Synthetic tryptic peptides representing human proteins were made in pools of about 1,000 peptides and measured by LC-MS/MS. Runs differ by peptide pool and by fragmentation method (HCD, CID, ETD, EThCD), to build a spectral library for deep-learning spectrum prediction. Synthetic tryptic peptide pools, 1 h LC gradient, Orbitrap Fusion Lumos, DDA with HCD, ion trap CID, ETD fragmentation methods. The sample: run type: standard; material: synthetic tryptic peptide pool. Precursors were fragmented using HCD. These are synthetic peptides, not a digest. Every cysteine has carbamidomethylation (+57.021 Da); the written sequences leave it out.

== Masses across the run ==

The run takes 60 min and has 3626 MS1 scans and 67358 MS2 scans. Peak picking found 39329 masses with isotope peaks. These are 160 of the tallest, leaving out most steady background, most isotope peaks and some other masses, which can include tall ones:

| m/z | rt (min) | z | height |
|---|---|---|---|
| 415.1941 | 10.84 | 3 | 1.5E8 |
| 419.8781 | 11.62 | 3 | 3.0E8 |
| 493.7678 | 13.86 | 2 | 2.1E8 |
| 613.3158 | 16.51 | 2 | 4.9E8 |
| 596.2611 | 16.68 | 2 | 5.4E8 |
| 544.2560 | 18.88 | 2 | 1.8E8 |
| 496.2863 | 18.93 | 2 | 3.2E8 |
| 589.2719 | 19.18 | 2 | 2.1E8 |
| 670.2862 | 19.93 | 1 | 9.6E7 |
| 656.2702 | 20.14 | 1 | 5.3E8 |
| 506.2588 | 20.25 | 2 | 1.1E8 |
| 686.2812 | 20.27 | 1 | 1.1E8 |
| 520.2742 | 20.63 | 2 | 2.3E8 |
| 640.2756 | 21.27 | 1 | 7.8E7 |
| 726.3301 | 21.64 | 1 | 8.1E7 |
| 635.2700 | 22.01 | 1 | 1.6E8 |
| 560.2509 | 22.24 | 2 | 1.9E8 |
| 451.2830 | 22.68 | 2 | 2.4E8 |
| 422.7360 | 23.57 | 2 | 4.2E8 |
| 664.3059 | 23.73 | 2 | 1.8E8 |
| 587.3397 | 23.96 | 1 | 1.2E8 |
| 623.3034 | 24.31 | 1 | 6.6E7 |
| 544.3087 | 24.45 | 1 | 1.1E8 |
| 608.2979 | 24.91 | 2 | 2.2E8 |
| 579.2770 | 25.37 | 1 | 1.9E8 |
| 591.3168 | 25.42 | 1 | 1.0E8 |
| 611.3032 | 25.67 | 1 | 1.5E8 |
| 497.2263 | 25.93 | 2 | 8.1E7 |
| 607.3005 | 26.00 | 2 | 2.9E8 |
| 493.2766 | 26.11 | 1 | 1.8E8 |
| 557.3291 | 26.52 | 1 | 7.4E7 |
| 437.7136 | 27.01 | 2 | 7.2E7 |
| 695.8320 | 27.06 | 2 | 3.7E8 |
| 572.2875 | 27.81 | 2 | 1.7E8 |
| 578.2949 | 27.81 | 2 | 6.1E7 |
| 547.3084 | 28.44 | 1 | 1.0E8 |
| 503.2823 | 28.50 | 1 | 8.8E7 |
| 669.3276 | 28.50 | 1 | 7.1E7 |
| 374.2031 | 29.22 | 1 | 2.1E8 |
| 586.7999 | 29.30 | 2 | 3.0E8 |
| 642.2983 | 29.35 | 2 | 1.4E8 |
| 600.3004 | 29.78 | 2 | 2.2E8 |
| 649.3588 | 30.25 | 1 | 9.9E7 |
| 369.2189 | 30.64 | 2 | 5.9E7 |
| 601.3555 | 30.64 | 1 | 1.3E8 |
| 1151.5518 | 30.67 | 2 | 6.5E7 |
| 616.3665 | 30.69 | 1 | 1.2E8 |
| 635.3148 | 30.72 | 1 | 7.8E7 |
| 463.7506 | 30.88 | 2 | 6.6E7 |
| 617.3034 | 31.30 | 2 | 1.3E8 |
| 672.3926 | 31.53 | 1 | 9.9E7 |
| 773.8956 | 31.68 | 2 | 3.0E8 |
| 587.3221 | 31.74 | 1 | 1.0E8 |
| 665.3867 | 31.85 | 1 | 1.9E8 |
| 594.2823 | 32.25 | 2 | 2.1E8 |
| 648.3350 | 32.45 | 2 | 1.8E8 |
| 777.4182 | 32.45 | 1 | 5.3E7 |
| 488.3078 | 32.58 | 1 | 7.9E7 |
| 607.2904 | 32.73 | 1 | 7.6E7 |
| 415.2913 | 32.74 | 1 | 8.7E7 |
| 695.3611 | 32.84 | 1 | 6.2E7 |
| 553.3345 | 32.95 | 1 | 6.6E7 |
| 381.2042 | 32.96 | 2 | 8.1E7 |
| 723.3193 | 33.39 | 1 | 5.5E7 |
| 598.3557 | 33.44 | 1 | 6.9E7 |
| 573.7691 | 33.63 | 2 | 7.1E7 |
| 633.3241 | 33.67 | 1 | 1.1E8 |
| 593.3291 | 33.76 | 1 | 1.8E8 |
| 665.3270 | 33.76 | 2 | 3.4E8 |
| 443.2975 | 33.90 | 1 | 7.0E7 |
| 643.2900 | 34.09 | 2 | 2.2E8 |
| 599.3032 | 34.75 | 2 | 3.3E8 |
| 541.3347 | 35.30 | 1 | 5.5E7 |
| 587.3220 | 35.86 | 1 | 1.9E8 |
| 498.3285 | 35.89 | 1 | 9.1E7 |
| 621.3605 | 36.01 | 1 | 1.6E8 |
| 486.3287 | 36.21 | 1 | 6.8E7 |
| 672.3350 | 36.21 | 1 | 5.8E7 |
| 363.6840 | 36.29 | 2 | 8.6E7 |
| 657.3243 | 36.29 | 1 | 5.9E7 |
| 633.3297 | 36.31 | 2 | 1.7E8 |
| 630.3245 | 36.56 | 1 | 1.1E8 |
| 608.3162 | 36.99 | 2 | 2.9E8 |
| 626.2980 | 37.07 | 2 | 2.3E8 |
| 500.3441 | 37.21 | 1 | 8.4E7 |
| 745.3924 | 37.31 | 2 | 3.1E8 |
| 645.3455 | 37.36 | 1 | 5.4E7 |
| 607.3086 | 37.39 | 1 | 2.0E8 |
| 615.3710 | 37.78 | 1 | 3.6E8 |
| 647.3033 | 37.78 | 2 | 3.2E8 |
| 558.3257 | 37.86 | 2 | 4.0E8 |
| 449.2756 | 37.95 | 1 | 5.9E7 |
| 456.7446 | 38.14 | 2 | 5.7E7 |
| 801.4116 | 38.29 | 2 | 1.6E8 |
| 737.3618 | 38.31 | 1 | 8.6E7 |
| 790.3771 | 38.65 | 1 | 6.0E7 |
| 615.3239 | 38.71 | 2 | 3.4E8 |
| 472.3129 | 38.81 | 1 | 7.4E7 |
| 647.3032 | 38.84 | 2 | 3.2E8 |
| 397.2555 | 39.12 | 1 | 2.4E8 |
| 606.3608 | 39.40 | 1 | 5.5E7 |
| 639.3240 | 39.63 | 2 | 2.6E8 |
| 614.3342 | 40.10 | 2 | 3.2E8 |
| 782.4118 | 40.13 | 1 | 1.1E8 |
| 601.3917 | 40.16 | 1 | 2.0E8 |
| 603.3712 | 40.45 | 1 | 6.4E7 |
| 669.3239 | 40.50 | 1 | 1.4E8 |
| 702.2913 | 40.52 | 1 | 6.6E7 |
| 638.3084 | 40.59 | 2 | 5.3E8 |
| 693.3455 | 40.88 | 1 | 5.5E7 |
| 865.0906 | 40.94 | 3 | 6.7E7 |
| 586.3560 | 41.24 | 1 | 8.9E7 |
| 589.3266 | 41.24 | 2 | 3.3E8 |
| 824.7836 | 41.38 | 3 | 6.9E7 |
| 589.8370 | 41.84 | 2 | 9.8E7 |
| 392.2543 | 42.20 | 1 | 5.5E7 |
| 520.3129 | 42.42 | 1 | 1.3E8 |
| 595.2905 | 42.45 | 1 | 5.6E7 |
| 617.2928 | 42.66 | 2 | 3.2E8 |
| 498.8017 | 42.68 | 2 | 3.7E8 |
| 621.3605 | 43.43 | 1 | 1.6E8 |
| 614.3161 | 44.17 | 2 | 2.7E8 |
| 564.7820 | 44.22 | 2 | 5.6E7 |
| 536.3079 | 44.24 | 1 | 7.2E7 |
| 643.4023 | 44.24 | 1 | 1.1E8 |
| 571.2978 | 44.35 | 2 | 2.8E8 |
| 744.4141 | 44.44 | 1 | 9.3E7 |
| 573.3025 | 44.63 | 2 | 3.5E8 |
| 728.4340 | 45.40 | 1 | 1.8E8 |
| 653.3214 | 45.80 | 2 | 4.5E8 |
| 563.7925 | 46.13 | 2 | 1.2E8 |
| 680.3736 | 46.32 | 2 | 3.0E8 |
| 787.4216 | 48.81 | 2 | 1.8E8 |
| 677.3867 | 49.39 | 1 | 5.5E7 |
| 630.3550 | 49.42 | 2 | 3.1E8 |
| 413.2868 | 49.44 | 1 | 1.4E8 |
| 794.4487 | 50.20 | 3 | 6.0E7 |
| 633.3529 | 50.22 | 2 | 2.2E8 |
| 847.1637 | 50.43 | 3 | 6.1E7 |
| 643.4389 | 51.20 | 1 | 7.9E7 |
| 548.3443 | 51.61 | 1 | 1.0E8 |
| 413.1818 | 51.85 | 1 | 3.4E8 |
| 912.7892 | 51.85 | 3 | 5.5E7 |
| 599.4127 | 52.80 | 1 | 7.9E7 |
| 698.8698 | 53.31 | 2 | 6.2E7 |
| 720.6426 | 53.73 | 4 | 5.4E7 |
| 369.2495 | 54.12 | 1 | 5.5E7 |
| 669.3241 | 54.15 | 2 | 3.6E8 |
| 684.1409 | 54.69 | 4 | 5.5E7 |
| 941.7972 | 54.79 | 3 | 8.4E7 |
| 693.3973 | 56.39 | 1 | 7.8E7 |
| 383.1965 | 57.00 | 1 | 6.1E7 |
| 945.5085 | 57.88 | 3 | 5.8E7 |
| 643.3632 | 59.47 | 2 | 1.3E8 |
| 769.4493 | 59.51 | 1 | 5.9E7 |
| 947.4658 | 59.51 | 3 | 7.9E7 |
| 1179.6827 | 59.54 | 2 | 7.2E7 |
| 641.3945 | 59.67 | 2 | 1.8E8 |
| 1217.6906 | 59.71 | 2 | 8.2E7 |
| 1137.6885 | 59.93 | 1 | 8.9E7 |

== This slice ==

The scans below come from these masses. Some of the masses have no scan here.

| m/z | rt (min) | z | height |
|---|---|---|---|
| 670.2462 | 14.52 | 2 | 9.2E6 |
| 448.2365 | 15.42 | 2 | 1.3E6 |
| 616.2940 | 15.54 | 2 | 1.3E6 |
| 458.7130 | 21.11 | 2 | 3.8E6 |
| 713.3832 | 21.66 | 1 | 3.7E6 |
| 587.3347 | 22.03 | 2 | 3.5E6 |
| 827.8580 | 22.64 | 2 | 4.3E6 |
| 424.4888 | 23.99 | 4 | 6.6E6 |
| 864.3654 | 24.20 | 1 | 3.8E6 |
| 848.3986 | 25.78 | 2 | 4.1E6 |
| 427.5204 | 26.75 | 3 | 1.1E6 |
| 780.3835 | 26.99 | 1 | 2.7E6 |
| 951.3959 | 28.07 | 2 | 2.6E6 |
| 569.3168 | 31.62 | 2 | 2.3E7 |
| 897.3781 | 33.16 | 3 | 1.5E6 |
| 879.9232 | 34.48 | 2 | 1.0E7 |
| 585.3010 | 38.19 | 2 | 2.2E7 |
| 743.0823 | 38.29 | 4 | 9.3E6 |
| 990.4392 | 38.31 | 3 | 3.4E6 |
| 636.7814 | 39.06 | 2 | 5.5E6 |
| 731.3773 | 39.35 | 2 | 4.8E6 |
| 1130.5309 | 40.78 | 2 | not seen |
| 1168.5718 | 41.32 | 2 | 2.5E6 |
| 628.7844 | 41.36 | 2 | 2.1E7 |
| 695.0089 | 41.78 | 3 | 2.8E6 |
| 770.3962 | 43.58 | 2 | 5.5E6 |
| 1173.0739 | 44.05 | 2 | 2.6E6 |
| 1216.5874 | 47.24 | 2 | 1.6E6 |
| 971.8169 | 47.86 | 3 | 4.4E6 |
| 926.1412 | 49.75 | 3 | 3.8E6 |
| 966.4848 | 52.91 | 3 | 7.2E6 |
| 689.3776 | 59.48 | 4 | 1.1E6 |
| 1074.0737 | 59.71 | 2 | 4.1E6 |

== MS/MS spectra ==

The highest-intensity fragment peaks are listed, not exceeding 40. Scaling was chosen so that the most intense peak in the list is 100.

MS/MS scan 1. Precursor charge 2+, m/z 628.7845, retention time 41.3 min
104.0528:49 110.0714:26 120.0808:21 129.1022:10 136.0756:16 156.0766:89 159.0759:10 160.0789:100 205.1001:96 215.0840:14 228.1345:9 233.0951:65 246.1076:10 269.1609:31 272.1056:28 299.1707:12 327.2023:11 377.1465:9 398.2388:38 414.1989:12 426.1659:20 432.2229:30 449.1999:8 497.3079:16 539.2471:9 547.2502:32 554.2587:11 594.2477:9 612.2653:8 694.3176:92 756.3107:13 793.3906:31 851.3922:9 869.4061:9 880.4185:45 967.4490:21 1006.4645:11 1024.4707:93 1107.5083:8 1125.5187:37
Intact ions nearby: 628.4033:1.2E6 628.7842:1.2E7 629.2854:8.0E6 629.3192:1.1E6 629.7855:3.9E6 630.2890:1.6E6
Leading candidate: MTGSSVFDYIH
Confidence: 99%
Fragment assignments: 156.0766 = y1, 269.1609 = y2, 432.2229 = y3, 547.2502 = y4, 694.3176 = y5, 793.3906 = y6, 880.4185 = y7, 967.4490 = y8, 1024.4707 = y9, 1125.5187 = y10, 233.0951 = b2, 377.1465 = b4, 1006.4645 = y9-18, 1107.5083 = y10-18, 554.2587 = y10-18^2, 215.0840 = b2-18, 272.1056 = b3-18, 205.1001 = a2, 159.0759 = int. TG, 246.1076 = int. TGS, 426.1659 = int. FDY, 449.1999 = int. SVFD, 539.2471 = int. FDYI, 104.0528 = Imm-M, 110.0714 = Imm-H, 120.0808 = Imm-F, 136.0756 = Imm-Y

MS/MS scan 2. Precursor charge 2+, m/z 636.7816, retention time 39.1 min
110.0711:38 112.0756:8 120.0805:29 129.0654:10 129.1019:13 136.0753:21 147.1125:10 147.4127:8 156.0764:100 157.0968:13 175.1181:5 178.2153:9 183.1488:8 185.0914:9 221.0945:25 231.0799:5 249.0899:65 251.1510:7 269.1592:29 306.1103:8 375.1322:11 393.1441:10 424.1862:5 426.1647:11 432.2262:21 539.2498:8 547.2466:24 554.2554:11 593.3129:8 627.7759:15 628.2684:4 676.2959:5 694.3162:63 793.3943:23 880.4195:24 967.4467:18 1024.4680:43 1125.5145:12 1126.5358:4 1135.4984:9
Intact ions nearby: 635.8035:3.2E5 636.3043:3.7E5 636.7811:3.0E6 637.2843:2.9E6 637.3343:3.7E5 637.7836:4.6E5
Relative to scan 1, the neutral mass is about 15.99 Da heavier. Recurring here: that scan's y3, y4, y5, y6, y7, y8, y9 and y10. Shifted by that mass: scan 1's b2 to 249.0899, b4 to 393.1441.
Leading candidate: M(ox)TGSSVFDYIH
Confidence: 99%
Fragment assignments: 156.0764 = y1, 269.1592 = y2, 432.2262 = y3, 547.2466 = y4, 694.3162 = y5, 793.3943 = y6, 880.4195 = y7, 967.4467 = y8, 1024.4680 = y9, 1125.5145 = y10, 249.0899 = b2, 306.1103 = b3, 393.1441 = b4, 251.1510 = y2-18, 676.2959 = y5-18, 554.2554 = y10-18^2, 185.0914 = b2-64, 231.0799 = b2-18, 375.1322 = b4-18, 221.0945 = a2, 627.7759 = p-18^2, 628.2684 = p-17^2, 426.1647 = int. FDY, 539.2498 = int. FDYI, 110.0711 = Imm-H, 120.0805 = Imm-F, 136.0753 = Imm-Y, 1126.5358 = y10+i

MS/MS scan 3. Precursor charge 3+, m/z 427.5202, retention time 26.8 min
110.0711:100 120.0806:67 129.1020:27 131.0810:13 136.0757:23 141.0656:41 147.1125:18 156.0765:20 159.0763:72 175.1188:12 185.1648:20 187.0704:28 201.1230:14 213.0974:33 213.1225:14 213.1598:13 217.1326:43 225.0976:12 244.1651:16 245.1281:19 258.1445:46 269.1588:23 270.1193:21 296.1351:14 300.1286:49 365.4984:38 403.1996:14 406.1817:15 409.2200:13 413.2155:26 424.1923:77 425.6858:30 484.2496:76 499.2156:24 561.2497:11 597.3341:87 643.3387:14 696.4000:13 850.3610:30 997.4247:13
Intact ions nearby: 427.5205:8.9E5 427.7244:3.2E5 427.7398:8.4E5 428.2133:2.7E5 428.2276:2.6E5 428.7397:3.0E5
Leading candidate: ADPFSAMHPGHGG
Confidence: 99%
Fragment assignments: 270.1193 = y3, 424.1923 = y5, 561.2497 = y6, 850.3610 = y9, 425.6858 = y9^2, 997.4247 = y10, 499.2156 = y10^2, 365.4984 = y11^3, 187.0704 = b2, 159.0763 = a2, 403.1996 = int. PFSA, 110.0711 = Imm-H, 120.0806 = Imm-F

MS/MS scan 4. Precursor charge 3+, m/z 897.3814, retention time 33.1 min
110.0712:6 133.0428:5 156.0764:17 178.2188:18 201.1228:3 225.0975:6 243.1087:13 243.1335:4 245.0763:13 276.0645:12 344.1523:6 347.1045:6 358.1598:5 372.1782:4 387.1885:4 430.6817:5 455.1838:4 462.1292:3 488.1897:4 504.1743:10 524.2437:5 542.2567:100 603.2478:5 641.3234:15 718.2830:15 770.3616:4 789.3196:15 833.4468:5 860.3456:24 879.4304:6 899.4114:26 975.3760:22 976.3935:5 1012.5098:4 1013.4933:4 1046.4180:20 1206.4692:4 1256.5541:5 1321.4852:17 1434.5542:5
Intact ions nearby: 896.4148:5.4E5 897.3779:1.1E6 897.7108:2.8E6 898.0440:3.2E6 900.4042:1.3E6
Leading candidate: HSYSQDAADACDIDEIEEVPTTSH
Confidence: 90%
Fragment assignments: 156.0764 = y1, 243.1087 = y2, 344.1523 = y3, 542.2567 = y5, 641.3234 = y6, 770.3616 = y7, 899.4114 = y8, 1012.5098 = y9, 1256.5541 = y11, 225.0975 = b2, 603.2478 = b5, 718.2830 = b6, 789.3196 = b7, 860.3456 = b8, 430.6817 = b8^2, 975.3760 = b9, 488.1897 = b9^2, 1046.4180 = b10, 1206.4692 = b11, 1321.4852 = b12, 1434.5542 = b13, 524.2437 = y5-18, 243.1335 = int. EI, 245.0763 = int. DE, 276.0645 = int. CD, 347.1045 = int. DAC, 358.1598 = int. IDE, 372.1782 = int. EIE, 387.1885 = int. PTTS, 462.1292 = int. DACD, 504.1743 = int. CDID, 110.0712 = Imm-H, 133.0428 = Imm-C(cam), 976.3935 = b9+i

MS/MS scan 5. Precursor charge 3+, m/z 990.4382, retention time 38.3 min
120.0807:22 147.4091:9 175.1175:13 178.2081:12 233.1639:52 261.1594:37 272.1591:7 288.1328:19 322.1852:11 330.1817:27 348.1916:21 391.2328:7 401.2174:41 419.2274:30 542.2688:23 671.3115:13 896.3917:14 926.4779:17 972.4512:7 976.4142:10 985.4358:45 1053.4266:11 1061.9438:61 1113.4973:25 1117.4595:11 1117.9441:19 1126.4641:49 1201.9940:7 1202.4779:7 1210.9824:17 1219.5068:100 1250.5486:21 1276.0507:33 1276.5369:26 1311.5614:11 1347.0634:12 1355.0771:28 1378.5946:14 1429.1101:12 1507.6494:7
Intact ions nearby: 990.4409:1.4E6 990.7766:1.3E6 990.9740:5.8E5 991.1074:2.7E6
Leading candidate: IFSAIWEGNCHFEQHQGQEEGYFR
Confidence: 99%
Fragment assignments: 175.1175 = y1, 322.1852 = y2, 542.2688 = y4, 671.3115 = y5, 985.4358 = y8, 1113.4973 = y9, 1250.5486 = y10, 1378.5946 = y11, 1507.6494 = y12, 896.3917 = y14^2, 976.4142 = y15^2, 1061.9438 = y17^2, 1126.4641 = y18^2, 1219.5068 = y19^2, 1276.0507 = y20^2, 1311.5614 = y21^2, 1355.0771 = y22^2, 261.1594 = b2, 348.1916 = b3, 419.2274 = b4, 1053.4266 = y17-17^2, 1117.4595 = y18-18^2, 1117.9441 = y18-17^2, 1210.9824 = y19-17^2, 330.1817 = b3-18, 401.2174 = b4-18, 233.1639 = a2, 391.2328 = a4, 272.1591 = int. SAI, 120.0807 = Imm-F, 1276.5369 = y20^2+i

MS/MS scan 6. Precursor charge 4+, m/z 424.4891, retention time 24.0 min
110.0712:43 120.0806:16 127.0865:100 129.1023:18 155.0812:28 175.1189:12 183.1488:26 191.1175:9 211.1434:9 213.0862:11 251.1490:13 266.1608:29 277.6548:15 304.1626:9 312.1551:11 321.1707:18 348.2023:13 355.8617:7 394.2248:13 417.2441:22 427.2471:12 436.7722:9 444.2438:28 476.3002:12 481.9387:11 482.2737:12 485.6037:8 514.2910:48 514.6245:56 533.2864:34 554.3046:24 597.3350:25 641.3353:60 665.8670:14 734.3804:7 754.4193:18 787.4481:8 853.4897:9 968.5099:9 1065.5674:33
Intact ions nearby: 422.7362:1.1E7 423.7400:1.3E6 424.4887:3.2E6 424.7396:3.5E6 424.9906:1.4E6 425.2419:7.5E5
Leading candidate: GPPLHKPDVISHLER
Confidence: 99%
Fragment assignments: 175.1189 = y1, 304.1626 = y2, 417.2441 = y3, 554.3046 = y4, 277.6548 = y4^2, 641.3353 = y5, 321.1707 = y5^2, 754.4193 = y6, 853.4897 = y7, 427.2471 = y7^2, 968.5099 = y8, 1065.5674 = y9, 533.2864 = y9^2, 355.8617 = y9^3, 597.3350 = y10^2, 665.8670 = y11^2, 444.2438 = y11^3, 481.9387 = y12^3, 514.2910 = y13^3, 155.0812 = b2, 127.0865 = a2, 183.1488 = int. PL-28, 211.1434 = int. PL, 213.0862 = int. PD, 251.1490 = int. LH, 266.1608 = int. HK, 312.1551 = int. PDV, 348.2023 = int. PLH, 476.3002 = int. PLHK, 110.0712 = Imm-H, 482.2737 = y12^3+i, 514.6245 = y13^3+i

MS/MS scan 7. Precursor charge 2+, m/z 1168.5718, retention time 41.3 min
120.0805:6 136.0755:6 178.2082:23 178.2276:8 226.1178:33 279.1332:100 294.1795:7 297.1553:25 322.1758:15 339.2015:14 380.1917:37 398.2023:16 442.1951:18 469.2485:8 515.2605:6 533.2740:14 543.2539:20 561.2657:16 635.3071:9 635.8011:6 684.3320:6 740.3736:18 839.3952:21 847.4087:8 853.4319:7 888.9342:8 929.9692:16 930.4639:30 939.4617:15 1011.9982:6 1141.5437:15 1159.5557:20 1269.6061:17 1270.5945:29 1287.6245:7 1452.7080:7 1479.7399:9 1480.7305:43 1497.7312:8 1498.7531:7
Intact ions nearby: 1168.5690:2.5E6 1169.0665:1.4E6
Leading candidate: QPIFSQYASHQPLPQATYPY
Confidence: 90%
Fragment assignments: 279.1332 = y2, 442.1951 = y3, 543.2539 = y4, 839.3952 = y7, 226.1178 = b2, 339.2015 = b3, 1159.5557 = b10, 1287.6245 = b11, 1497.7312 = b13, 322.1758 = b3-17, 469.2485 = b4-17, 684.3320 = b6-17, 847.4087 = b7-17, 1141.5437 = b10-18, 1269.6061 = b11-18, 1270.5945 = b11-17, 635.3071 = b11-18^2, 635.8011 = b11-17^2, 1479.7399 = b13-18, 1480.7305 = b13-17, 740.3736 = b13-18^2, 853.4319 = b15-17^2, 888.9342 = b16-17^2, 939.4617 = b17-17^2, 297.1553 = int. PQA, 398.2023 = int. PQAT, 561.2657 = int. PQATY, 120.0805 = Imm-F, 136.0755 = Imm-Y, 1498.7531 = b13+i

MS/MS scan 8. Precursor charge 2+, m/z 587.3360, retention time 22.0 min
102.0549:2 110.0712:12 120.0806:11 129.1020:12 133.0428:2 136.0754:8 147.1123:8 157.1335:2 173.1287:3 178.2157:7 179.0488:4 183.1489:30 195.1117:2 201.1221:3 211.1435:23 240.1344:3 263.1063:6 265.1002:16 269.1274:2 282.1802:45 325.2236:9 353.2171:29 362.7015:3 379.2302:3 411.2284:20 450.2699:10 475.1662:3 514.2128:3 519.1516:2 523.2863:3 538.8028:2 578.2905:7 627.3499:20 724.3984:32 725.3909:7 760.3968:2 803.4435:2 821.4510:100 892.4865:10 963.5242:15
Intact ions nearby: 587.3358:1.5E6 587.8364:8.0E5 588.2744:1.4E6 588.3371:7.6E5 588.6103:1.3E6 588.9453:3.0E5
Leading candidate: PLAAPPPPGASAK
Confidence: 99%
Fragment assignments: 147.1123 = y1, 627.3499 = y7, 724.3984 = y8, 362.7015 = y8^2, 821.4510 = y9, 411.2284 = y9^2, 892.4865 = y10, 963.5242 = y11, 538.8028 = y12^2, 211.1435 = b2, 282.1802 = b3, 353.2171 = b4, 450.2699 = b5, 129.1020 = y1-18, 201.1221 = y2-17, 803.4435 = y9-18, 183.1489 = a2, 325.2236 = a4, 195.1117 = int. PP, 240.1344 = int. AAP, 725.3909 = y8+i

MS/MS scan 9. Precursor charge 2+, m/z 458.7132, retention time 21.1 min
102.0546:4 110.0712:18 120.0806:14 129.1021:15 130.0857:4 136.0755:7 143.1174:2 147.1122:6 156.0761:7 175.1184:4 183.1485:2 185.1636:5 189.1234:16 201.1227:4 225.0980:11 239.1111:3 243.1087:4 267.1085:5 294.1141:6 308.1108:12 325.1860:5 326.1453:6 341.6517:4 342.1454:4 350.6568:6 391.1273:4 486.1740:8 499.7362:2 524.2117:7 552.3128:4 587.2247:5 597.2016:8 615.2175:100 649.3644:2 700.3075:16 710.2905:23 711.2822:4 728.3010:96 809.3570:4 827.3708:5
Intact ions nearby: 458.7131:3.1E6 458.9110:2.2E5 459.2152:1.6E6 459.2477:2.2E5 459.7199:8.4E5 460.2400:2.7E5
Leading candidate: SHTCELVA
Confidence: 99%
Fragment assignments: 189.1234 = y2, 225.0980 = b2, 326.1453 = b3, 486.1740 = b4, 615.2175 = b5, 308.1108 = b5^2, 728.3010 = b6, 827.3708 = b7, 597.2016 = b5-18, 710.2905 = b6-18, 809.3570 = b7-18, 587.2247 = a5, 700.3075 = a6, 239.1111 = int. HT, 391.1273 = int. TCE, 102.0546 = Imm-E, 110.0712 = Imm-H, 711.2822 = b6-18+i

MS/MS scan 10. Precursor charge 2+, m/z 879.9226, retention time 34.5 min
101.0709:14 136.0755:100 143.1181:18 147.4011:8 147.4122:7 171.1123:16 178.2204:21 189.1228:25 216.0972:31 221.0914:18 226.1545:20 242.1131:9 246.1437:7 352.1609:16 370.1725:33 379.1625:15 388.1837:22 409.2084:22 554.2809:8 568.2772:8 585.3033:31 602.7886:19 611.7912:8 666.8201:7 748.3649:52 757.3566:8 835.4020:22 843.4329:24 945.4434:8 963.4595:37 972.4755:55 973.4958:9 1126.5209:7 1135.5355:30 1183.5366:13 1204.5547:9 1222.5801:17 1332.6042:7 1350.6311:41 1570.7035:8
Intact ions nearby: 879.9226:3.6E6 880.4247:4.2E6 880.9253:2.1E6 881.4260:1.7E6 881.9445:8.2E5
Leading candidate: GTTGAPKMVEYSQYGLG
Confidence: 99%
Fragment assignments: 189.1228 = y2, 246.1437 = y3, 409.2084 = y4, 388.1837 = b5, 843.4329 = b9, 972.4755 = b10, 1135.5355 = b11, 568.2772 = b11^2, 1222.5801 = b12, 611.7912 = b12^2, 1350.6311 = b13, 757.3566 = b14^2, 1570.7035 = b15, 171.1123 = y2-18, 242.1131 = b3-18, 370.1725 = b5-18, 1204.5547 = b12-18, 602.7886 = b12-18^2, 1332.6042 = b13-18, 666.8201 = b13-18^2, 748.3649 = b14-18^2, 216.0972 = int. SQ, 221.0914 = int. YG, 226.1545 = int. PK, 379.1625 = int. YSQ, 585.3033 = int. PKMVE, 101.0709 = Imm-Q, 136.0755 = Imm-Y

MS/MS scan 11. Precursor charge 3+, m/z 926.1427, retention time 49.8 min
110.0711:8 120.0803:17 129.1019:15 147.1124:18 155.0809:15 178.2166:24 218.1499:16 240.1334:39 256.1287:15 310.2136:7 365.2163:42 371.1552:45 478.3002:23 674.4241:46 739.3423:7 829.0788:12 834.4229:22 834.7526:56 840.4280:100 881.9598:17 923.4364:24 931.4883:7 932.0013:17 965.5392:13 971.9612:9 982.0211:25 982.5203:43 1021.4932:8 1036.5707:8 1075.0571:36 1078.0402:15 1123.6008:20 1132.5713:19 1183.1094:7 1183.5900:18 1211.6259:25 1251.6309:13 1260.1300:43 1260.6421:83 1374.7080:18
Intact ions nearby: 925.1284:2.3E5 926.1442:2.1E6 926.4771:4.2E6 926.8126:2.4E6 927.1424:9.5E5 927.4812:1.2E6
Leading candidate: GSLPGTDWTVFQINHSAYQPVIFAK
Confidence: 99%
Fragment assignments: 147.1124 = y1, 218.1499 = y2, 365.2163 = y3, 478.3002 = y4, 674.4241 = y6, 965.5392 = y8, 1036.5707 = y9, 1123.6008 = y10, 1260.6421 = y11, 1374.7080 = y12, 881.9598 = y15^2, 931.4883 = y16^2, 982.0211 = y17^2, 1075.0571 = y18^2, 1132.5713 = y19^2, 1183.1094 = y20^2, 1211.6259 = y21^2, 1260.1300 = y22^2, 840.4280 = y22^3, 129.1019 = y1-18, 1251.6309 = y22-17^2, 240.1334 = b3-18, 155.0809 = int. PG, 256.1287 = int. PGT, 310.2136 = int. PVI, 371.1552 = int. PGTD, 110.0711 = Imm-H, 120.0803 = Imm-F, 982.5203 = y17^2+i

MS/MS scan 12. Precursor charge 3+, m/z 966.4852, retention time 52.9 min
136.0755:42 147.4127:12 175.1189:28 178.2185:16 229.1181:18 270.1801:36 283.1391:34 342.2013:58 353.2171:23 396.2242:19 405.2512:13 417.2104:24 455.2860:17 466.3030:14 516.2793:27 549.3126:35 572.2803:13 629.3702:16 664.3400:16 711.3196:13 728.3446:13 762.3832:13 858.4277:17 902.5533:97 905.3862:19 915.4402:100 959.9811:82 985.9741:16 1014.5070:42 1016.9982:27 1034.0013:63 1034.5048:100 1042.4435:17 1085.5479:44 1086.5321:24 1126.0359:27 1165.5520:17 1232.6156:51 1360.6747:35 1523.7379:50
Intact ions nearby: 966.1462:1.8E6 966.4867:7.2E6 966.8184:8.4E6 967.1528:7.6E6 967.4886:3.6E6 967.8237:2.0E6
Leading candidate: VGLYTISMNPANIYQFAVGGHDQFVR
Confidence: 99%
Fragment assignments: 175.1189 = y1, 549.3126 = y4, 664.3400 = y5, 858.4277 = y7, 915.4402 = y8, 1014.5070 = y9, 1085.5479 = y10, 1232.6156 = y11, 1360.6747 = y12, 1523.7379 = y13, 959.9811 = y17^2, 1016.9982 = y18^2, 1126.0359 = y20^2, 270.1801 = b3, 516.2793 = b5-18, 629.3702 = b6-18, 283.1391 = int. NPA, 396.2242 = int. PANI, 136.0755 = Imm-Y

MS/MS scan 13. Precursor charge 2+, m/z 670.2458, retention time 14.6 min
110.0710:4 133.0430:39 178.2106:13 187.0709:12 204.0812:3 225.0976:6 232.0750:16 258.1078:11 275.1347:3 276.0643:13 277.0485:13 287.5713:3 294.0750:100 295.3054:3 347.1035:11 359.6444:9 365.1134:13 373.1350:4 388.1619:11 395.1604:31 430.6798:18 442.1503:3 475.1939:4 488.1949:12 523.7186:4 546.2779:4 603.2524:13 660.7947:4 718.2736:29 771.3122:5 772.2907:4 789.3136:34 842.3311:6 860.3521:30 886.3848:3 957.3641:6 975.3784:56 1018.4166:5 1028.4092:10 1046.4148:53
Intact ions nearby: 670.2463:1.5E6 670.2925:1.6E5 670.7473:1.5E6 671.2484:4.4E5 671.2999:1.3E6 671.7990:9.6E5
Against scan 4, this peptide measures about 1350.65 Da lighter. Shared peaks include that scan's b5, b6, b7, b8, b8^2, b9, b9^2 and b10.
Leading candidate: HSYSQDAADACD
Confidence: 99%
Fragment assignments: 294.0750 = y2, 365.1134 = y3, 225.0976 = b2, 388.1619 = b3, 475.1939 = b4, 603.2524 = b5, 718.2736 = b6, 359.6444 = b6^2, 789.3136 = b7, 395.1604 = b7^2, 860.3521 = b8, 430.6798 = b8^2, 975.3784 = b9, 488.1949 = b9^2, 1046.4148 = b10, 523.7186 = b10^2, 276.0643 = y2-18, 347.1035 = y3-18, 771.3122 = b7-18, 772.2907 = b7-17, 842.3311 = b8-18, 957.3641 = b9-18, 1028.4092 = b10-18, 1018.4166 = a10, 187.0709 = int. DA, 204.0812 = int. AC-28, 232.0750 = int. AC, 258.1078 = int. DAA, 373.1350 = int. DAAD, 110.0710 = Imm-H, 133.0430 = Imm-C(cam)

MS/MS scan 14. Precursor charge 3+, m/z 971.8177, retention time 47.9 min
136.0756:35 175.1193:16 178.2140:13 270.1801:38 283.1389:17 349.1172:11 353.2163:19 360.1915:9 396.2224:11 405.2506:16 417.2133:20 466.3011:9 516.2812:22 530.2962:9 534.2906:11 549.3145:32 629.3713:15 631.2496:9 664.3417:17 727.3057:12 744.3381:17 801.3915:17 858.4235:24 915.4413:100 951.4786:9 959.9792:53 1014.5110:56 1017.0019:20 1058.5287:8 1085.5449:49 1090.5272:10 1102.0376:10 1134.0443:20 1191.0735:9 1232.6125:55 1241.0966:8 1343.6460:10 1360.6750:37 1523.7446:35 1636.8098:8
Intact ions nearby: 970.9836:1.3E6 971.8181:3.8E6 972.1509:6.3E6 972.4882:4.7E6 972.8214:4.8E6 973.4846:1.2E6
Relative to scan 12, this peptide measures about 16.00 Da heavier. Shared peaks include that scan's y8, y9, y10, y11, y12, y13, y17^2 and y18^2. Shifted by that mass, divided by the ion's charge: scan 12's y20^2 to 1134.0443.
Leading candidate: VGLYTISM(ox)NPANIYQFAVGGHDQFVR
Confidence: 99%
Fragment assignments: 175.1193 = y1, 549.3145 = y4, 664.3417 = y5, 801.3915 = y6, 858.4235 = y7, 915.4413 = y8, 1014.5110 = y9, 1085.5449 = y10, 1232.6125 = y11, 1360.6750 = y12, 1523.7446 = y13, 1636.8098 = y14, 959.9792 = y17^2, 1017.0019 = y18^2, 1090.5272 = y19^2, 1134.0443 = y20^2, 1241.0966 = y22^2, 270.1801 = b3, 534.2906 = b5, 1343.6460 = y12-17, 951.4786 = y17-17^2, 1058.5287 = y19-64^2, 1102.0376 = y20-64^2, 516.2812 = b5-18, 629.3713 = b6-18, 283.1389 = int. NPA, 349.1172 = int. SM(ox)N, 396.2224 = int. PANI, 136.0756 = Imm-Y

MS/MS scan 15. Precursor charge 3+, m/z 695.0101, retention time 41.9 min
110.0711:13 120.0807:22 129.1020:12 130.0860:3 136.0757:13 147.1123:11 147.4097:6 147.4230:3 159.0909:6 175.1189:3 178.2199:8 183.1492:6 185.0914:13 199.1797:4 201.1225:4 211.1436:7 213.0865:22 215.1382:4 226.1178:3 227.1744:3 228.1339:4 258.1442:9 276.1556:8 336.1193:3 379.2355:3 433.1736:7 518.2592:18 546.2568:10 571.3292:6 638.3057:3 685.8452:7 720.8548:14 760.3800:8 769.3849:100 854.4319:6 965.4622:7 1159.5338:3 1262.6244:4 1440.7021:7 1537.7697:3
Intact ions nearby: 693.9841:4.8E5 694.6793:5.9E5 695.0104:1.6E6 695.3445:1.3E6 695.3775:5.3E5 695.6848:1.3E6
Leading candidate: PDYGLPPLAGHSLSWTDEK
Confidence: 99%
Fragment assignments: 147.1123 = y1, 276.1556 = y2, 965.4622 = y8, 1159.5338 = y10, 1440.7021 = y13, 720.8548 = y13^2, 1537.7697 = y14, 769.3849 = y14^2, 854.4319 = y16^2, 213.0865 = b2, 433.1736 = b4, 546.2568 = b5, 129.1020 = y1-18, 130.0860 = y1-17, 258.1442 = y2-18, 760.3800 = y14-18^2, 185.0914 = a2, 518.2592 = a5, 183.1492 = int. LP-28, 201.1225 = int. SL, 211.1436 = int. LP, 336.1193 = int. DYG, 379.2355 = int. PPLA, 110.0711 = Imm-H, 136.0757 = Imm-Y, 159.0909 = Imm-W

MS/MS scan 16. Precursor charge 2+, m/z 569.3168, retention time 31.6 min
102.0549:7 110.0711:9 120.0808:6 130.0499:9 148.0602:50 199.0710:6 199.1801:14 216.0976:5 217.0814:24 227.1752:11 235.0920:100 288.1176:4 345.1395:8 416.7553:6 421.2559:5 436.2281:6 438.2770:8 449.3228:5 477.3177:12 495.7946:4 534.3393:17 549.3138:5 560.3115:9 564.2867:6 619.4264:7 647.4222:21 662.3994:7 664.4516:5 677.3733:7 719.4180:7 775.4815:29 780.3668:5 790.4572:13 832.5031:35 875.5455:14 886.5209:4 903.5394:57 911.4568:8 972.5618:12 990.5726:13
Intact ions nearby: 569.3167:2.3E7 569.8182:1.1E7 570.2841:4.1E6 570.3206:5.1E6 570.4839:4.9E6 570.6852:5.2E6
Leading candidate: ILIHGLQGASE
Confidence: 99%
Fragment assignments: 148.0602 = y1, 235.0920 = y2, 911.4568 = y9, 227.1752 = b2, 477.3177 = b4, 534.3393 = b5, 647.4222 = b6, 775.4815 = b7, 832.5031 = b8, 416.7553 = b8^2, 903.5394 = b9, 990.5726 = b10, 495.7946 = b10^2, 130.0499 = y1-18, 217.0814 = y2-18, 288.1176 = y3-18, 345.1395 = y4-18, 780.3668 = y8-18, 886.5209 = b9-17, 972.5618 = b10-18, 199.1801 = a2, 449.3228 = a4, 619.4264 = a6, 875.5455 = a9, 560.3115 = p-18^2, 216.0976 = int. GAS, 421.2559 = int. LIHG, 436.2281 = int. HGLQ, 102.0549 = Imm-E, 110.0711 = Imm-H

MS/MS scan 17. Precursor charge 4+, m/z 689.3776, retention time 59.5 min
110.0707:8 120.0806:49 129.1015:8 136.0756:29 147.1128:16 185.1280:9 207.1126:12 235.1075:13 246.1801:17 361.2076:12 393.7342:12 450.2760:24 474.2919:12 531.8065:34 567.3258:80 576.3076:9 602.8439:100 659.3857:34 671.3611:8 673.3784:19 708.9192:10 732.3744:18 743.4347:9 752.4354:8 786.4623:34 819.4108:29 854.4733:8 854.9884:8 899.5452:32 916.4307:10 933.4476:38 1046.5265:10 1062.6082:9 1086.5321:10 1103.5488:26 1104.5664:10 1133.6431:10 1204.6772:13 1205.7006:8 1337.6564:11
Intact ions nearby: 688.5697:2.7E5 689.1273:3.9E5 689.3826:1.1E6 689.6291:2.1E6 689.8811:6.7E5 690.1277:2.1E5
Leading candidate: TLHHLALIYAALVSFGLNSEELDVK picked at isotope +1
Confidence: 99%
Fragment assignments: 147.1128 = y1, 246.1801 = y2, 361.2076 = y3, 474.2919 = y4, 732.3744 = y6, 819.4108 = y7, 933.4476 = y8, 1046.5265 = y9, 1103.5488 = y10, 1337.6564 = y12, 673.3784 = b6, 786.4623 = b7, 393.7342 = b7^2, 899.5452 = b8, 450.2760 = b8^2, 1062.6082 = b9, 531.8065 = b9^2, 1133.6431 = b10, 567.3258 = b10^2, 1204.6772 = b11, 602.8439 = b11^2, 659.3857 = b12^2, 708.9192 = b13^2, 752.4354 = b14^2, 854.4733 = b16^2, 129.1015 = y1-18, 916.4307 = y8-17, 1086.5321 = y10-17, 743.4347 = b14-18^2, 185.1280 = int. LA, 207.1126 = int. YA-28, 235.1075 = int. YA, 110.0707 = Imm-H, 120.0806 = Imm-F, 136.0756 = Imm-Y, 854.9884 = b16^2+i, 1104.5664 = y10+i, 1205.7006 = b11+i

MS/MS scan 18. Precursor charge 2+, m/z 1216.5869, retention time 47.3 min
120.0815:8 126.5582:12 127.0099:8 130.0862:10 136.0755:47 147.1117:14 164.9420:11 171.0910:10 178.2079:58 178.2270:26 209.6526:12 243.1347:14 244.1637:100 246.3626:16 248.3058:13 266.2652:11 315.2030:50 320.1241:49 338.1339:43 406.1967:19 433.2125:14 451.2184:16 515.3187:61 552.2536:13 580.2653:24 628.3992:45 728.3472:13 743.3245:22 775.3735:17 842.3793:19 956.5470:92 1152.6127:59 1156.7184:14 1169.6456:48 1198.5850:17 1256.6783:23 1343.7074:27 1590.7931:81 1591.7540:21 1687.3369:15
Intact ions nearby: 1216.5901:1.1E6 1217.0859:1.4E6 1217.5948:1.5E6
Leading candidate: SYLEYVSCSSSGGVGGDVLSLAPK
Confidence: 85%
Fragment assignments: 147.1117 = y1, 244.1637 = y2, 315.2030 = y3, 515.3187 = y5, 628.3992 = y6, 956.5470 = y10, 1169.6456 = y13, 1256.6783 = y14, 1343.7074 = y15, 842.3793 = b7, 130.0862 = y1-17, 1152.6127 = y13-17, 243.1347 = int. LE, 406.1967 = int. YLE, 136.0755 = Imm-Y

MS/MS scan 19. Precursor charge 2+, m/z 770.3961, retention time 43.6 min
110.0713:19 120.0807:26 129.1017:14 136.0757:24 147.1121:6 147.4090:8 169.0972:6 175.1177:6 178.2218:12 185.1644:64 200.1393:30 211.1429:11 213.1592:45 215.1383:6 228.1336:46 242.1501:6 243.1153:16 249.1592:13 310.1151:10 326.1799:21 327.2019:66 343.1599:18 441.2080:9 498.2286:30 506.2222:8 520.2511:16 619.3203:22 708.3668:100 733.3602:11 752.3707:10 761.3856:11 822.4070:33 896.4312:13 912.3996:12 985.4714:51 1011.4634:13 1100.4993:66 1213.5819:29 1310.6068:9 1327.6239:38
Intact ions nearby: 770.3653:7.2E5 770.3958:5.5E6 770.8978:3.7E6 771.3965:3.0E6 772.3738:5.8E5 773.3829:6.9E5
Leading candidate: VLNLDYNPLGDHVA
Confidence: 99%
Fragment assignments: 326.1799 = y3, 441.2080 = y4, 498.2286 = y5, 708.3668 = y7, 822.4070 = y8, 985.4714 = y9, 1100.4993 = y10, 1213.5819 = y11, 1327.6239 = y12, 213.1592 = b2, 327.2019 = b3, 1310.6068 = y12-17, 185.1644 = a2, 761.3856 = p-18^2, 200.1393 = int. LN-28, 211.1429 = int. PL, 228.1336 = int. LN, 310.1151 = int. GDH, 343.1599 = int. NLD, 506.2222 = int. NLDY, 520.2511 = int. PLGDH, 619.3203 = int. PLGDHV, 110.0713 = Imm-H, 136.0757 = Imm-Y

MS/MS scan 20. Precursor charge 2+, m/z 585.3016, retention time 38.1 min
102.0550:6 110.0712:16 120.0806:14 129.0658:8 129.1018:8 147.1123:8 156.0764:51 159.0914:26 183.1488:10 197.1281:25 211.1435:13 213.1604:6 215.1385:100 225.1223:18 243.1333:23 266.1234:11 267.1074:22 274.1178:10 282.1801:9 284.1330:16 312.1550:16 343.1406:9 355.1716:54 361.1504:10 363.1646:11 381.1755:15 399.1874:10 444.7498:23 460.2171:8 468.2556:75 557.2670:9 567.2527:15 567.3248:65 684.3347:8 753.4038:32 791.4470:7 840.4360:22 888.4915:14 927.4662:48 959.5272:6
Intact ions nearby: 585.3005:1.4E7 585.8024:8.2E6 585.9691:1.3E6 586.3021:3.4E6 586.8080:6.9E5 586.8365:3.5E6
Leading candidate: ELSSWVLAQH
Confidence: 99%
Fragment assignments: 156.0764 = y1, 284.1330 = y2, 355.1716 = y3, 468.2556 = y4, 567.3248 = y5, 753.4038 = y6, 840.4360 = y7, 927.4662 = y8, 243.1333 = b2, 266.1234 = y2-18, 267.1074 = y2-17, 225.1223 = b2-18, 312.1550 = b3-18, 399.1874 = b4-18, 684.3347 = b6-18, 102.0550 = a1, 215.1385 = a2, 213.1604 = int. VL, 274.1178 = int. SW, 343.1406 = int. SSW-18, 361.1504 = int. SSW, 460.2171 = int. SSWV, 110.0712 = Imm-H, 159.0914 = Imm-W

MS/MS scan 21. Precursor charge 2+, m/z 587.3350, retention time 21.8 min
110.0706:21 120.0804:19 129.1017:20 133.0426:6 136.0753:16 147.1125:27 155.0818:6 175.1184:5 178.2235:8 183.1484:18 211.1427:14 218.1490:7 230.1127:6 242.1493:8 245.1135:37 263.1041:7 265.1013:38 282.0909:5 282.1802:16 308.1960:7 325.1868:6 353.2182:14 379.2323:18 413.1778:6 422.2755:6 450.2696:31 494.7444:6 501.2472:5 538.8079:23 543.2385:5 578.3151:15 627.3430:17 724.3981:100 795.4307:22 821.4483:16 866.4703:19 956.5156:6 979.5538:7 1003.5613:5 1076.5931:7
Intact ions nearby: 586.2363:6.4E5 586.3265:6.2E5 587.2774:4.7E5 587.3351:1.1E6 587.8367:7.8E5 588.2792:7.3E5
Same precursor as scan 8 and at about the same time. The peaks in common include scan 8's b3, b4, b5, y1, y7, y8, y9 and y12^2.
Leading candidate: PLAAPPPPGASAK
Confidence: 99%
Fragment assignments: 147.1125 = y1, 218.1490 = y2, 627.3430 = y7, 724.3981 = y8, 821.4483 = y9, 538.8079 = y12^2, 211.1427 = b2, 282.1802 = b3, 353.2182 = b4, 450.2696 = b5, 956.5156 = b11, 129.1017 = y1-18, 183.1484 = a2, 422.2755 = a5, 155.0818 = int. PG, 230.1127 = int. ASA

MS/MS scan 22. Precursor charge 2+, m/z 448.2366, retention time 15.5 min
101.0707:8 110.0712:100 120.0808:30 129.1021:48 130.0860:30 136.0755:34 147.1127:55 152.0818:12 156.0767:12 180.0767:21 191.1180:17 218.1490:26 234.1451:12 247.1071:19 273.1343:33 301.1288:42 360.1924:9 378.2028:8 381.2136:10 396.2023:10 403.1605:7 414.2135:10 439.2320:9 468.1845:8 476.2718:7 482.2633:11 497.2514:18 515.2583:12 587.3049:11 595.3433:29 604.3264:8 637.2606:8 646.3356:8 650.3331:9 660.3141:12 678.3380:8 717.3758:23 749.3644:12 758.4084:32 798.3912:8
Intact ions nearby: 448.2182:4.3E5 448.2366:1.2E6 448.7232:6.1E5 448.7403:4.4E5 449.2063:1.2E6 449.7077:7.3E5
Leading candidate: HYITYAK
Confidence: 99%
Fragment assignments: 147.1127 = y1, 218.1490 = y2, 381.2136 = y3, 482.2633 = y4, 595.3433 = y5, 758.4084 = y6, 301.1288 = b2, 414.2135 = b3, 515.2583 = b4, 749.3644 = b6, 129.1021 = y1-18, 130.0860 = y1-17, 396.2023 = b3-18, 497.2514 = b4-18, 660.3141 = b5-18, 273.1343 = a2, 439.2320 = p-18^2, 360.1924 = int. YIT-18, 378.2028 = int. YIT, 110.0712 = Imm-H, 136.0755 = Imm-Y

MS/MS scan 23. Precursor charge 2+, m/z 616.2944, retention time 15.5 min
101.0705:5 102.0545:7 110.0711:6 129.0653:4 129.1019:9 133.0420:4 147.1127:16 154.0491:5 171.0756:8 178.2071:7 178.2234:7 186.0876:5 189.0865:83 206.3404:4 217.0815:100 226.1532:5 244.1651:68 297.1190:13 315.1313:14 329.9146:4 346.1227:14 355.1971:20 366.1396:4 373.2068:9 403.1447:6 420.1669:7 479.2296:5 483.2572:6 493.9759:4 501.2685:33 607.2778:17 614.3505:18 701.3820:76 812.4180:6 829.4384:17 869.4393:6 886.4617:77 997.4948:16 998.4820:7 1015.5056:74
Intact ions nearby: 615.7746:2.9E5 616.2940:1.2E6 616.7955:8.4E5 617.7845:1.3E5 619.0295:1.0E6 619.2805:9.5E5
Leading candidate: SEEGQSIQEPK
Confidence: 99%
Fragment assignments: 147.1127 = y1, 244.1651 = y2, 373.2068 = y3, 501.2685 = y4, 614.3505 = y5, 701.3820 = y6, 829.4384 = y7, 886.4617 = y8, 1015.5056 = y9, 217.0815 = b2, 346.1227 = b3, 403.1447 = b4, 129.1019 = y1-18, 226.1532 = y2-18, 355.1971 = y3-18, 483.2572 = y4-18, 812.4180 = y7-17, 869.4393 = y8-17, 997.4948 = y9-18, 998.4820 = y9-17, 189.0865 = a2, 186.0876 = int. GQ, 297.1190 = int. EGQ-18, 315.1313 = int. EGQ, 101.0705 = Imm-Q, 102.0545 = Imm-E

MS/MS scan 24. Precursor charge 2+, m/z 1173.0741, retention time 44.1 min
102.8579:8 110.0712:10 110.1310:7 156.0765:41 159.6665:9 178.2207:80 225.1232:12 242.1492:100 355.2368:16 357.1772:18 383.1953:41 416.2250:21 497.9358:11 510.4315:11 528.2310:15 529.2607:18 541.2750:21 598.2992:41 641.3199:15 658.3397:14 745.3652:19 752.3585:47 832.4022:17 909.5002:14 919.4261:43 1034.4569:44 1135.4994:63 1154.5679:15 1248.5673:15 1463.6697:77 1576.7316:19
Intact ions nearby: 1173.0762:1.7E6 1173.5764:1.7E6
Leading candidate: LQLDGNQITNLTDSSFGGTNLH
Confidence: 99%
Fragment assignments: 156.0765 = y1, 383.1953 = y3, 541.2750 = y5, 598.2992 = y6, 745.3652 = y7, 832.4022 = y8, 919.4261 = y9, 1034.4569 = y10, 1135.4994 = y11, 1248.5673 = y12, 1463.6697 = y14, 1576.7316 = y15, 242.1492 = b2, 355.2368 = b3, 641.3199 = b6, 225.1232 = b2-17, 752.3585 = b7-17, 357.1772 = int. QLD, 110.0712 = Imm-H

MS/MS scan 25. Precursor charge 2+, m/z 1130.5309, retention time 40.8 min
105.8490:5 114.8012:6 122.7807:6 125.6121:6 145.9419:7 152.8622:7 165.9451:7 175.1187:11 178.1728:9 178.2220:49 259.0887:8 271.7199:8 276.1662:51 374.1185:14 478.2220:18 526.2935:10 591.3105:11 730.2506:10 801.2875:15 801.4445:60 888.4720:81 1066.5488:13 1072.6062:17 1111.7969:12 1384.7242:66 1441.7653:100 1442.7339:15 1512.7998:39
Leading candidate: SSEDEEAAGPSQALSPLLSDTR
Confidence: 90%
Fragment assignments: 175.1187 = y1, 276.1662 = y2, 478.2220 = y4, 591.3105 = y5, 801.4445 = y7, 888.4720 = y8, 1072.6062 = y10, 1384.7242 = y13, 1441.7653 = y14, 1512.7998 = y15, 730.2506 = b7-18, 801.2875 = b8-18, 259.0887 = int. EE, 374.1185 = int. EDE, 526.2935 = int. PLLSD

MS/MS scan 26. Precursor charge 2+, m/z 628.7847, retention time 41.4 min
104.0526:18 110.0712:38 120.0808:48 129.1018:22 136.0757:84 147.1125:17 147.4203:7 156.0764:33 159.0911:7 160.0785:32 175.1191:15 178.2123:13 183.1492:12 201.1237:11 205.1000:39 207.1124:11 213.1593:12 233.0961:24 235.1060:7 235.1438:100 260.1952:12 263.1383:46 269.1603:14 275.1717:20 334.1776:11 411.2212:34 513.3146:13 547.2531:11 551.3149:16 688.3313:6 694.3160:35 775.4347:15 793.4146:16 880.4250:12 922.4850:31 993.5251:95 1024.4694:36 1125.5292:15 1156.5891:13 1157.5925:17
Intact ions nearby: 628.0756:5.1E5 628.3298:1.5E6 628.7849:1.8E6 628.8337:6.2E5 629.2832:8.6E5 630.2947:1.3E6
The same precursor as scan 1 and at about the same time. Shared peaks include scan 1's b2, y1, y2, y4, y5, y7, y9 and y10.
Leading candidate: MTGSSVFDYIH
Confidence: 99%
Fragment assignments: 156.0764 = y1, 269.1603 = y2, 547.2531 = y4, 694.3160 = y5, 880.4250 = y7, 1024.4694 = y9, 1125.5292 = y10, 233.0961 = b2, 205.1000 = a2, 334.1776 = int. SVF, 104.0526 = Imm-M, 110.0712 = Imm-H, 120.0808 = Imm-F, 136.0757 = Imm-Y

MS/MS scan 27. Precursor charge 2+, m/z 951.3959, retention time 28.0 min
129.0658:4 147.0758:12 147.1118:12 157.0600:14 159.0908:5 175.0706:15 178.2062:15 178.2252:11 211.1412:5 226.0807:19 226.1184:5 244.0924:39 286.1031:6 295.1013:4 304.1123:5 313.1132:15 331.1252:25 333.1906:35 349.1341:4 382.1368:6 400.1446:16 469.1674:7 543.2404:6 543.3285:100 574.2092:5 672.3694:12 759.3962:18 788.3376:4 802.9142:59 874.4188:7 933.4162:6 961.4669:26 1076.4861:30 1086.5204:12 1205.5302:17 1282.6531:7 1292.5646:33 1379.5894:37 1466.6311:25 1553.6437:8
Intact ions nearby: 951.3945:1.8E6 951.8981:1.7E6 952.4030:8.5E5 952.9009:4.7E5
Leading candidate: SSSSSSSSEDSDSEPLWK
Confidence: 99%
Fragment assignments: 147.1118 = y1, 333.1906 = y2, 543.3285 = y4, 672.3694 = y5, 759.3962 = y6, 874.4188 = y7, 961.4669 = y8, 1076.4861 = y9, 1205.5302 = y10, 1292.5646 = y11, 1379.5894 = y12, 1466.6311 = y13, 1553.6437 = y14, 175.0706 = b2, 349.1341 = b4, 157.0600 = b2-18, 244.0924 = b3-18, 331.1252 = b4-18, 147.0758 = a2, 211.1412 = int. PL, 286.1031 = int. SSE-18, 304.1123 = int. SSE, 159.0908 = Imm-W

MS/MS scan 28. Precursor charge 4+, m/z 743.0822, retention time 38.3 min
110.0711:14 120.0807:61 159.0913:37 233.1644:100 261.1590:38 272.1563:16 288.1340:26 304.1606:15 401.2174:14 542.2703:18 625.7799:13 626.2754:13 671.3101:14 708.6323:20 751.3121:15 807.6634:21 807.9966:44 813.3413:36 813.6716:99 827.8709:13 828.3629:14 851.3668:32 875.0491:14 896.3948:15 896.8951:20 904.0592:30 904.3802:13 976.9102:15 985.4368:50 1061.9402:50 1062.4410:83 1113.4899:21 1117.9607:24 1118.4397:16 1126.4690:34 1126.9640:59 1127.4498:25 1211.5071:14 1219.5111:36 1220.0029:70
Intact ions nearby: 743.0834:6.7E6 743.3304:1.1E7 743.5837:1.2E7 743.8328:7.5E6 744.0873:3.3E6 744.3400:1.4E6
Same neutral mass as scan 5, in a different charge state and at about the same time. Recurring here: that scan's y4, y5, y8, y9, y14^2, y17^2, y18^2 and y19^2.
Leading candidate: IFSAIWEGNCHFEQHQGQEEGYFR
Confidence: 90%
Fragment assignments: 542.2703 = y4, 671.3101 = y5, 985.4368 = y8, 1113.4899 = y9, 625.7799 = y10^2, 827.8709 = y13^2, 896.3948 = y14^2, 1061.9402 = y17^2, 1126.4690 = y18^2, 751.3121 = y18^3, 1219.5111 = y19^2, 813.3413 = y19^3, 261.1590 = b2, 1117.9607 = y18-17^2, 401.2174 = b4-18, 851.3668 = b14-18^2, 233.1644 = a2, 272.1563 = int. SAI, 110.0711 = Imm-H, 120.0807 = Imm-F, 159.0913 = Imm-W, 626.2754 = y10^2+i, 813.6716 = y19^3+i, 828.3629 = y13^2+i, 896.8951 = y14^2+i, 1062.4410 = y17^2+i, 1126.9640 = y18^2+i, 1127.4498 = y18^2+2i, 1220.0029 = y19^2+i

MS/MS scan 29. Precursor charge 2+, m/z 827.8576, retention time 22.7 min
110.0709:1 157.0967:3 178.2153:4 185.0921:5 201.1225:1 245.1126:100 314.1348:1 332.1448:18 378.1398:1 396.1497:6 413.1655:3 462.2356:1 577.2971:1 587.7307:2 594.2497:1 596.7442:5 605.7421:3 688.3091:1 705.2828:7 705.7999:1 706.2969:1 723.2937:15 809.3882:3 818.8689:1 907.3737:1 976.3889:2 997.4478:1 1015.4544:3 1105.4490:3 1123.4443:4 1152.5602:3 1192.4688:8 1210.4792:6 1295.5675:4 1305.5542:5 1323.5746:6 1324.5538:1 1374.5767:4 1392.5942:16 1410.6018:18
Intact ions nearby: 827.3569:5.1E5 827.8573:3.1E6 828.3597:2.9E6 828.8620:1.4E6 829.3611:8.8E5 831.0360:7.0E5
Leading candidate: EEHPTEPSSESLSPE
Confidence: 99%
Fragment assignments: 245.1126 = y2, 332.1448 = y3, 396.1497 = b3, 594.2497 = b5, 723.2937 = b6, 907.3737 = b8, 1123.4443 = b10, 1210.4792 = b11, 605.7421 = b11^2, 1323.5746 = b12, 1410.6018 = b13, 705.7999 = b13^2, 314.1348 = y3-18, 378.1398 = b3-18, 705.2828 = b6-18, 976.3889 = b9-18, 1105.4490 = b10-18, 1192.4688 = b11-18, 596.7442 = b11-18^2, 1305.5542 = b12-18, 1392.5942 = b13-18, 1295.5675 = a12, 157.0967 = int. PS-28, 185.0921 = int. PS, 201.1225 = int. SL, 110.0709 = Imm-H, 706.2969 = b13^2+i

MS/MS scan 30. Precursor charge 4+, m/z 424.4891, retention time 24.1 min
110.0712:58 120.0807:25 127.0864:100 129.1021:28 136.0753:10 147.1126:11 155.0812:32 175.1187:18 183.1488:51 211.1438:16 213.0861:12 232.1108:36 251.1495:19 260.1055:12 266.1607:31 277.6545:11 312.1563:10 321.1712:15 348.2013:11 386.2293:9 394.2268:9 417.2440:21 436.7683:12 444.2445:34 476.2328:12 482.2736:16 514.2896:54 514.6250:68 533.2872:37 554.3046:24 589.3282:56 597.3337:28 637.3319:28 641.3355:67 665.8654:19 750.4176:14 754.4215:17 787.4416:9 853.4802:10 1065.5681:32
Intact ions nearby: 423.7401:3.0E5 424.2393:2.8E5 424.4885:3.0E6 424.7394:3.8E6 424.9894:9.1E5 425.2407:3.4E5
The same precursor as scan 6 and at about the same time. Shared peaks include scan 6's y6, y7, y9, y9^2, y10^2, y11^2, y11^3 and y13^3.
Leading candidate: GPPLHKPDVISHLER
Confidence: 99%
Fragment assignments: 175.1187 = y1, 417.2440 = y3, 554.3046 = y4, 277.6545 = y4^2, 641.3355 = y5, 321.1712 = y5^2, 754.4215 = y6, 853.4802 = y7, 1065.5681 = y9, 533.2872 = y9^2, 597.3337 = y10^2, 665.8654 = y11^2, 444.2445 = y11^3, 514.2896 = y13^3, 155.0812 = b2, 127.0864 = a2, 183.1488 = int. PL-28, 211.1438 = int. PL, 213.0861 = int. PD, 251.1495 = int. LH, 266.1607 = int. HK, 312.1563 = int. PDV, 348.2013 = int. PLH, 110.0712 = Imm-H, 514.6250 = y13^3+i

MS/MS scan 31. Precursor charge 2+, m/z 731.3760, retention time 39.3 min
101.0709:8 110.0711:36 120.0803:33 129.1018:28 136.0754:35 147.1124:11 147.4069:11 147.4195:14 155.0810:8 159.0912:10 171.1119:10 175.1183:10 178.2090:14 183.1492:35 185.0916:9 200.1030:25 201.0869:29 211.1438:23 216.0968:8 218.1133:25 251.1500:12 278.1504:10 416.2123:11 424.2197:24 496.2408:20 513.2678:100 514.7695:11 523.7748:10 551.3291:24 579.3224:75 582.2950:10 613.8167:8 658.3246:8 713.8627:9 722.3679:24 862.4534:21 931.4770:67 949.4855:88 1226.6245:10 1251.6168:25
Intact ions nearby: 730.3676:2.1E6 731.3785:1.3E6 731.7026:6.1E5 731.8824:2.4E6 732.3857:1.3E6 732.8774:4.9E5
Leading candidate: GASLLHPWSPPTQA
Confidence: 90%
Fragment assignments: 218.1133 = y2, 416.2123 = y4, 513.2678 = y5, 216.0968 = b3, 579.3224 = b6, 862.4534 = b8, 949.4855 = b9, 523.7748 = b10^2, 200.1030 = y2-18, 201.0869 = y2-17, 496.2408 = y5-17, 931.4770 = b9-18, 514.7695 = b10-18^2, 1226.6245 = b12-18, 613.8167 = b12-18^2, 101.0709 = a2, 551.3291 = a6, 722.3679 = p-18^2, 185.0916 = int. SP, 251.1500 = int. LH, 424.2197 = int. PPTQ, 110.0711 = Imm-H, 159.0912 = Imm-W

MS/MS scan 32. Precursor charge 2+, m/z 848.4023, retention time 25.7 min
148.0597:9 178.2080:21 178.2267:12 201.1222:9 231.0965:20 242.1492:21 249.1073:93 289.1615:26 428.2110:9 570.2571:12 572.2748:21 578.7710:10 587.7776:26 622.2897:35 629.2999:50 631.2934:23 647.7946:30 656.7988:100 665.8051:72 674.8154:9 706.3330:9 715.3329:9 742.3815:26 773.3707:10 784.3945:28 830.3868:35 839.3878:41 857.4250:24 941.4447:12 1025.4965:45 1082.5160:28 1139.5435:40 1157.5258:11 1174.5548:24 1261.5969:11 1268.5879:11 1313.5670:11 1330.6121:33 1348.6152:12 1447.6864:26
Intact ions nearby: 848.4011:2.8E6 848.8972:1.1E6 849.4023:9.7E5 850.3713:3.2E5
Leading candidate: QGICRLETSESSVTE
Confidence: 90%
Fragment assignments: 148.0597 = y1, 249.1073 = y2, 857.4250 = b7, 1174.5548 = b10, 587.7776 = b10^2, 1261.5969 = b11, 631.2934 = b11^2, 1348.6152 = b12, 674.8154 = b12^2, 1447.6864 = b13, 231.0965 = y2-18, 941.4447 = b8-17, 1157.5258 = b10-17, 578.7710 = b10-18^2, 622.2897 = b11-18^2, 1330.6121 = b12-18, 665.8051 = b12-18^2, 715.3329 = b13-18^2, 201.1222 = int. VT

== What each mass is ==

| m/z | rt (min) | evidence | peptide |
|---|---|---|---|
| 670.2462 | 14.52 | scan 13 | HSYSQDAADACD |
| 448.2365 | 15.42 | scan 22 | HYITYAK |
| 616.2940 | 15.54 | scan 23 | SEEGQSIQEPK |
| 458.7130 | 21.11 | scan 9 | SHTCELVA |
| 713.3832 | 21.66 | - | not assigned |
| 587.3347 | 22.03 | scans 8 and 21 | PLAAPPPPGASAK |
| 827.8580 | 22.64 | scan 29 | EEHPTEPSSESLSPE |
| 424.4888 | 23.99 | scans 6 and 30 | GPPLHKPDVISHLER |
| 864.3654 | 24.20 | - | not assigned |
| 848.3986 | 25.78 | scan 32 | QGICRLETSESSVTE |
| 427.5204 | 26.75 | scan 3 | ADPFSAMHPGHGG |
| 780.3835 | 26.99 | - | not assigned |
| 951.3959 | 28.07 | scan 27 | SSSSSSSSEDSDSEPLWK |
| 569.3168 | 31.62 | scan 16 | ILIHGLQGASE |
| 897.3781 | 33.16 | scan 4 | HSYSQDAADACDIDEIEEVPTTSH |
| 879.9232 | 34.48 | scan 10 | GTTGAPKMVEYSQYGLG |
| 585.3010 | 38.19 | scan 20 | ELSSWVLAQH |
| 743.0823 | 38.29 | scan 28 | IFSAIWEGNCHFEQHQGQEEGYFR |
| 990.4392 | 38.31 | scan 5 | IFSAIWEGNCHFEQHQGQEEGYFR |
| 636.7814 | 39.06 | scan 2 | M(ox)TGSSVFDYIH |
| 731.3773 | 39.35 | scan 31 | GASLLHPWSPPTQA |
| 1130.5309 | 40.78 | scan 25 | SSEDEEAAGPSQALSPLLSDTR |
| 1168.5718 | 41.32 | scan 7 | QPIFSQYASHQPLPQATYPY |
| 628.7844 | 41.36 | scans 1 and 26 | MTGSSVFDYIH |
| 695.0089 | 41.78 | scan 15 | PDYGLPPLAGHSLSWTDEK |
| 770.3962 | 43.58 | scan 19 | VLNLDYNPLGDHVA |
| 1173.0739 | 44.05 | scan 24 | LQLDGNQITNLTDSSFGGTNLH |
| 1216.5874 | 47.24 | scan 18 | SYLEYVSCSSSGGVGGDVLSLAPK |
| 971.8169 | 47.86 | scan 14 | VGLYTISM(ox)NPANIYQFAVGGHDQFVR |
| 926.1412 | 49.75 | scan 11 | GSLPGTDWTVFQINHSAYQPVIFAK |
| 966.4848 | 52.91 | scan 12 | VGLYTISMNPANIYQFAVGGHDQFVR |
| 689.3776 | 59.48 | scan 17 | TLHHLALIYAALVSFGLNSEELDVK picked at isotope +1 |
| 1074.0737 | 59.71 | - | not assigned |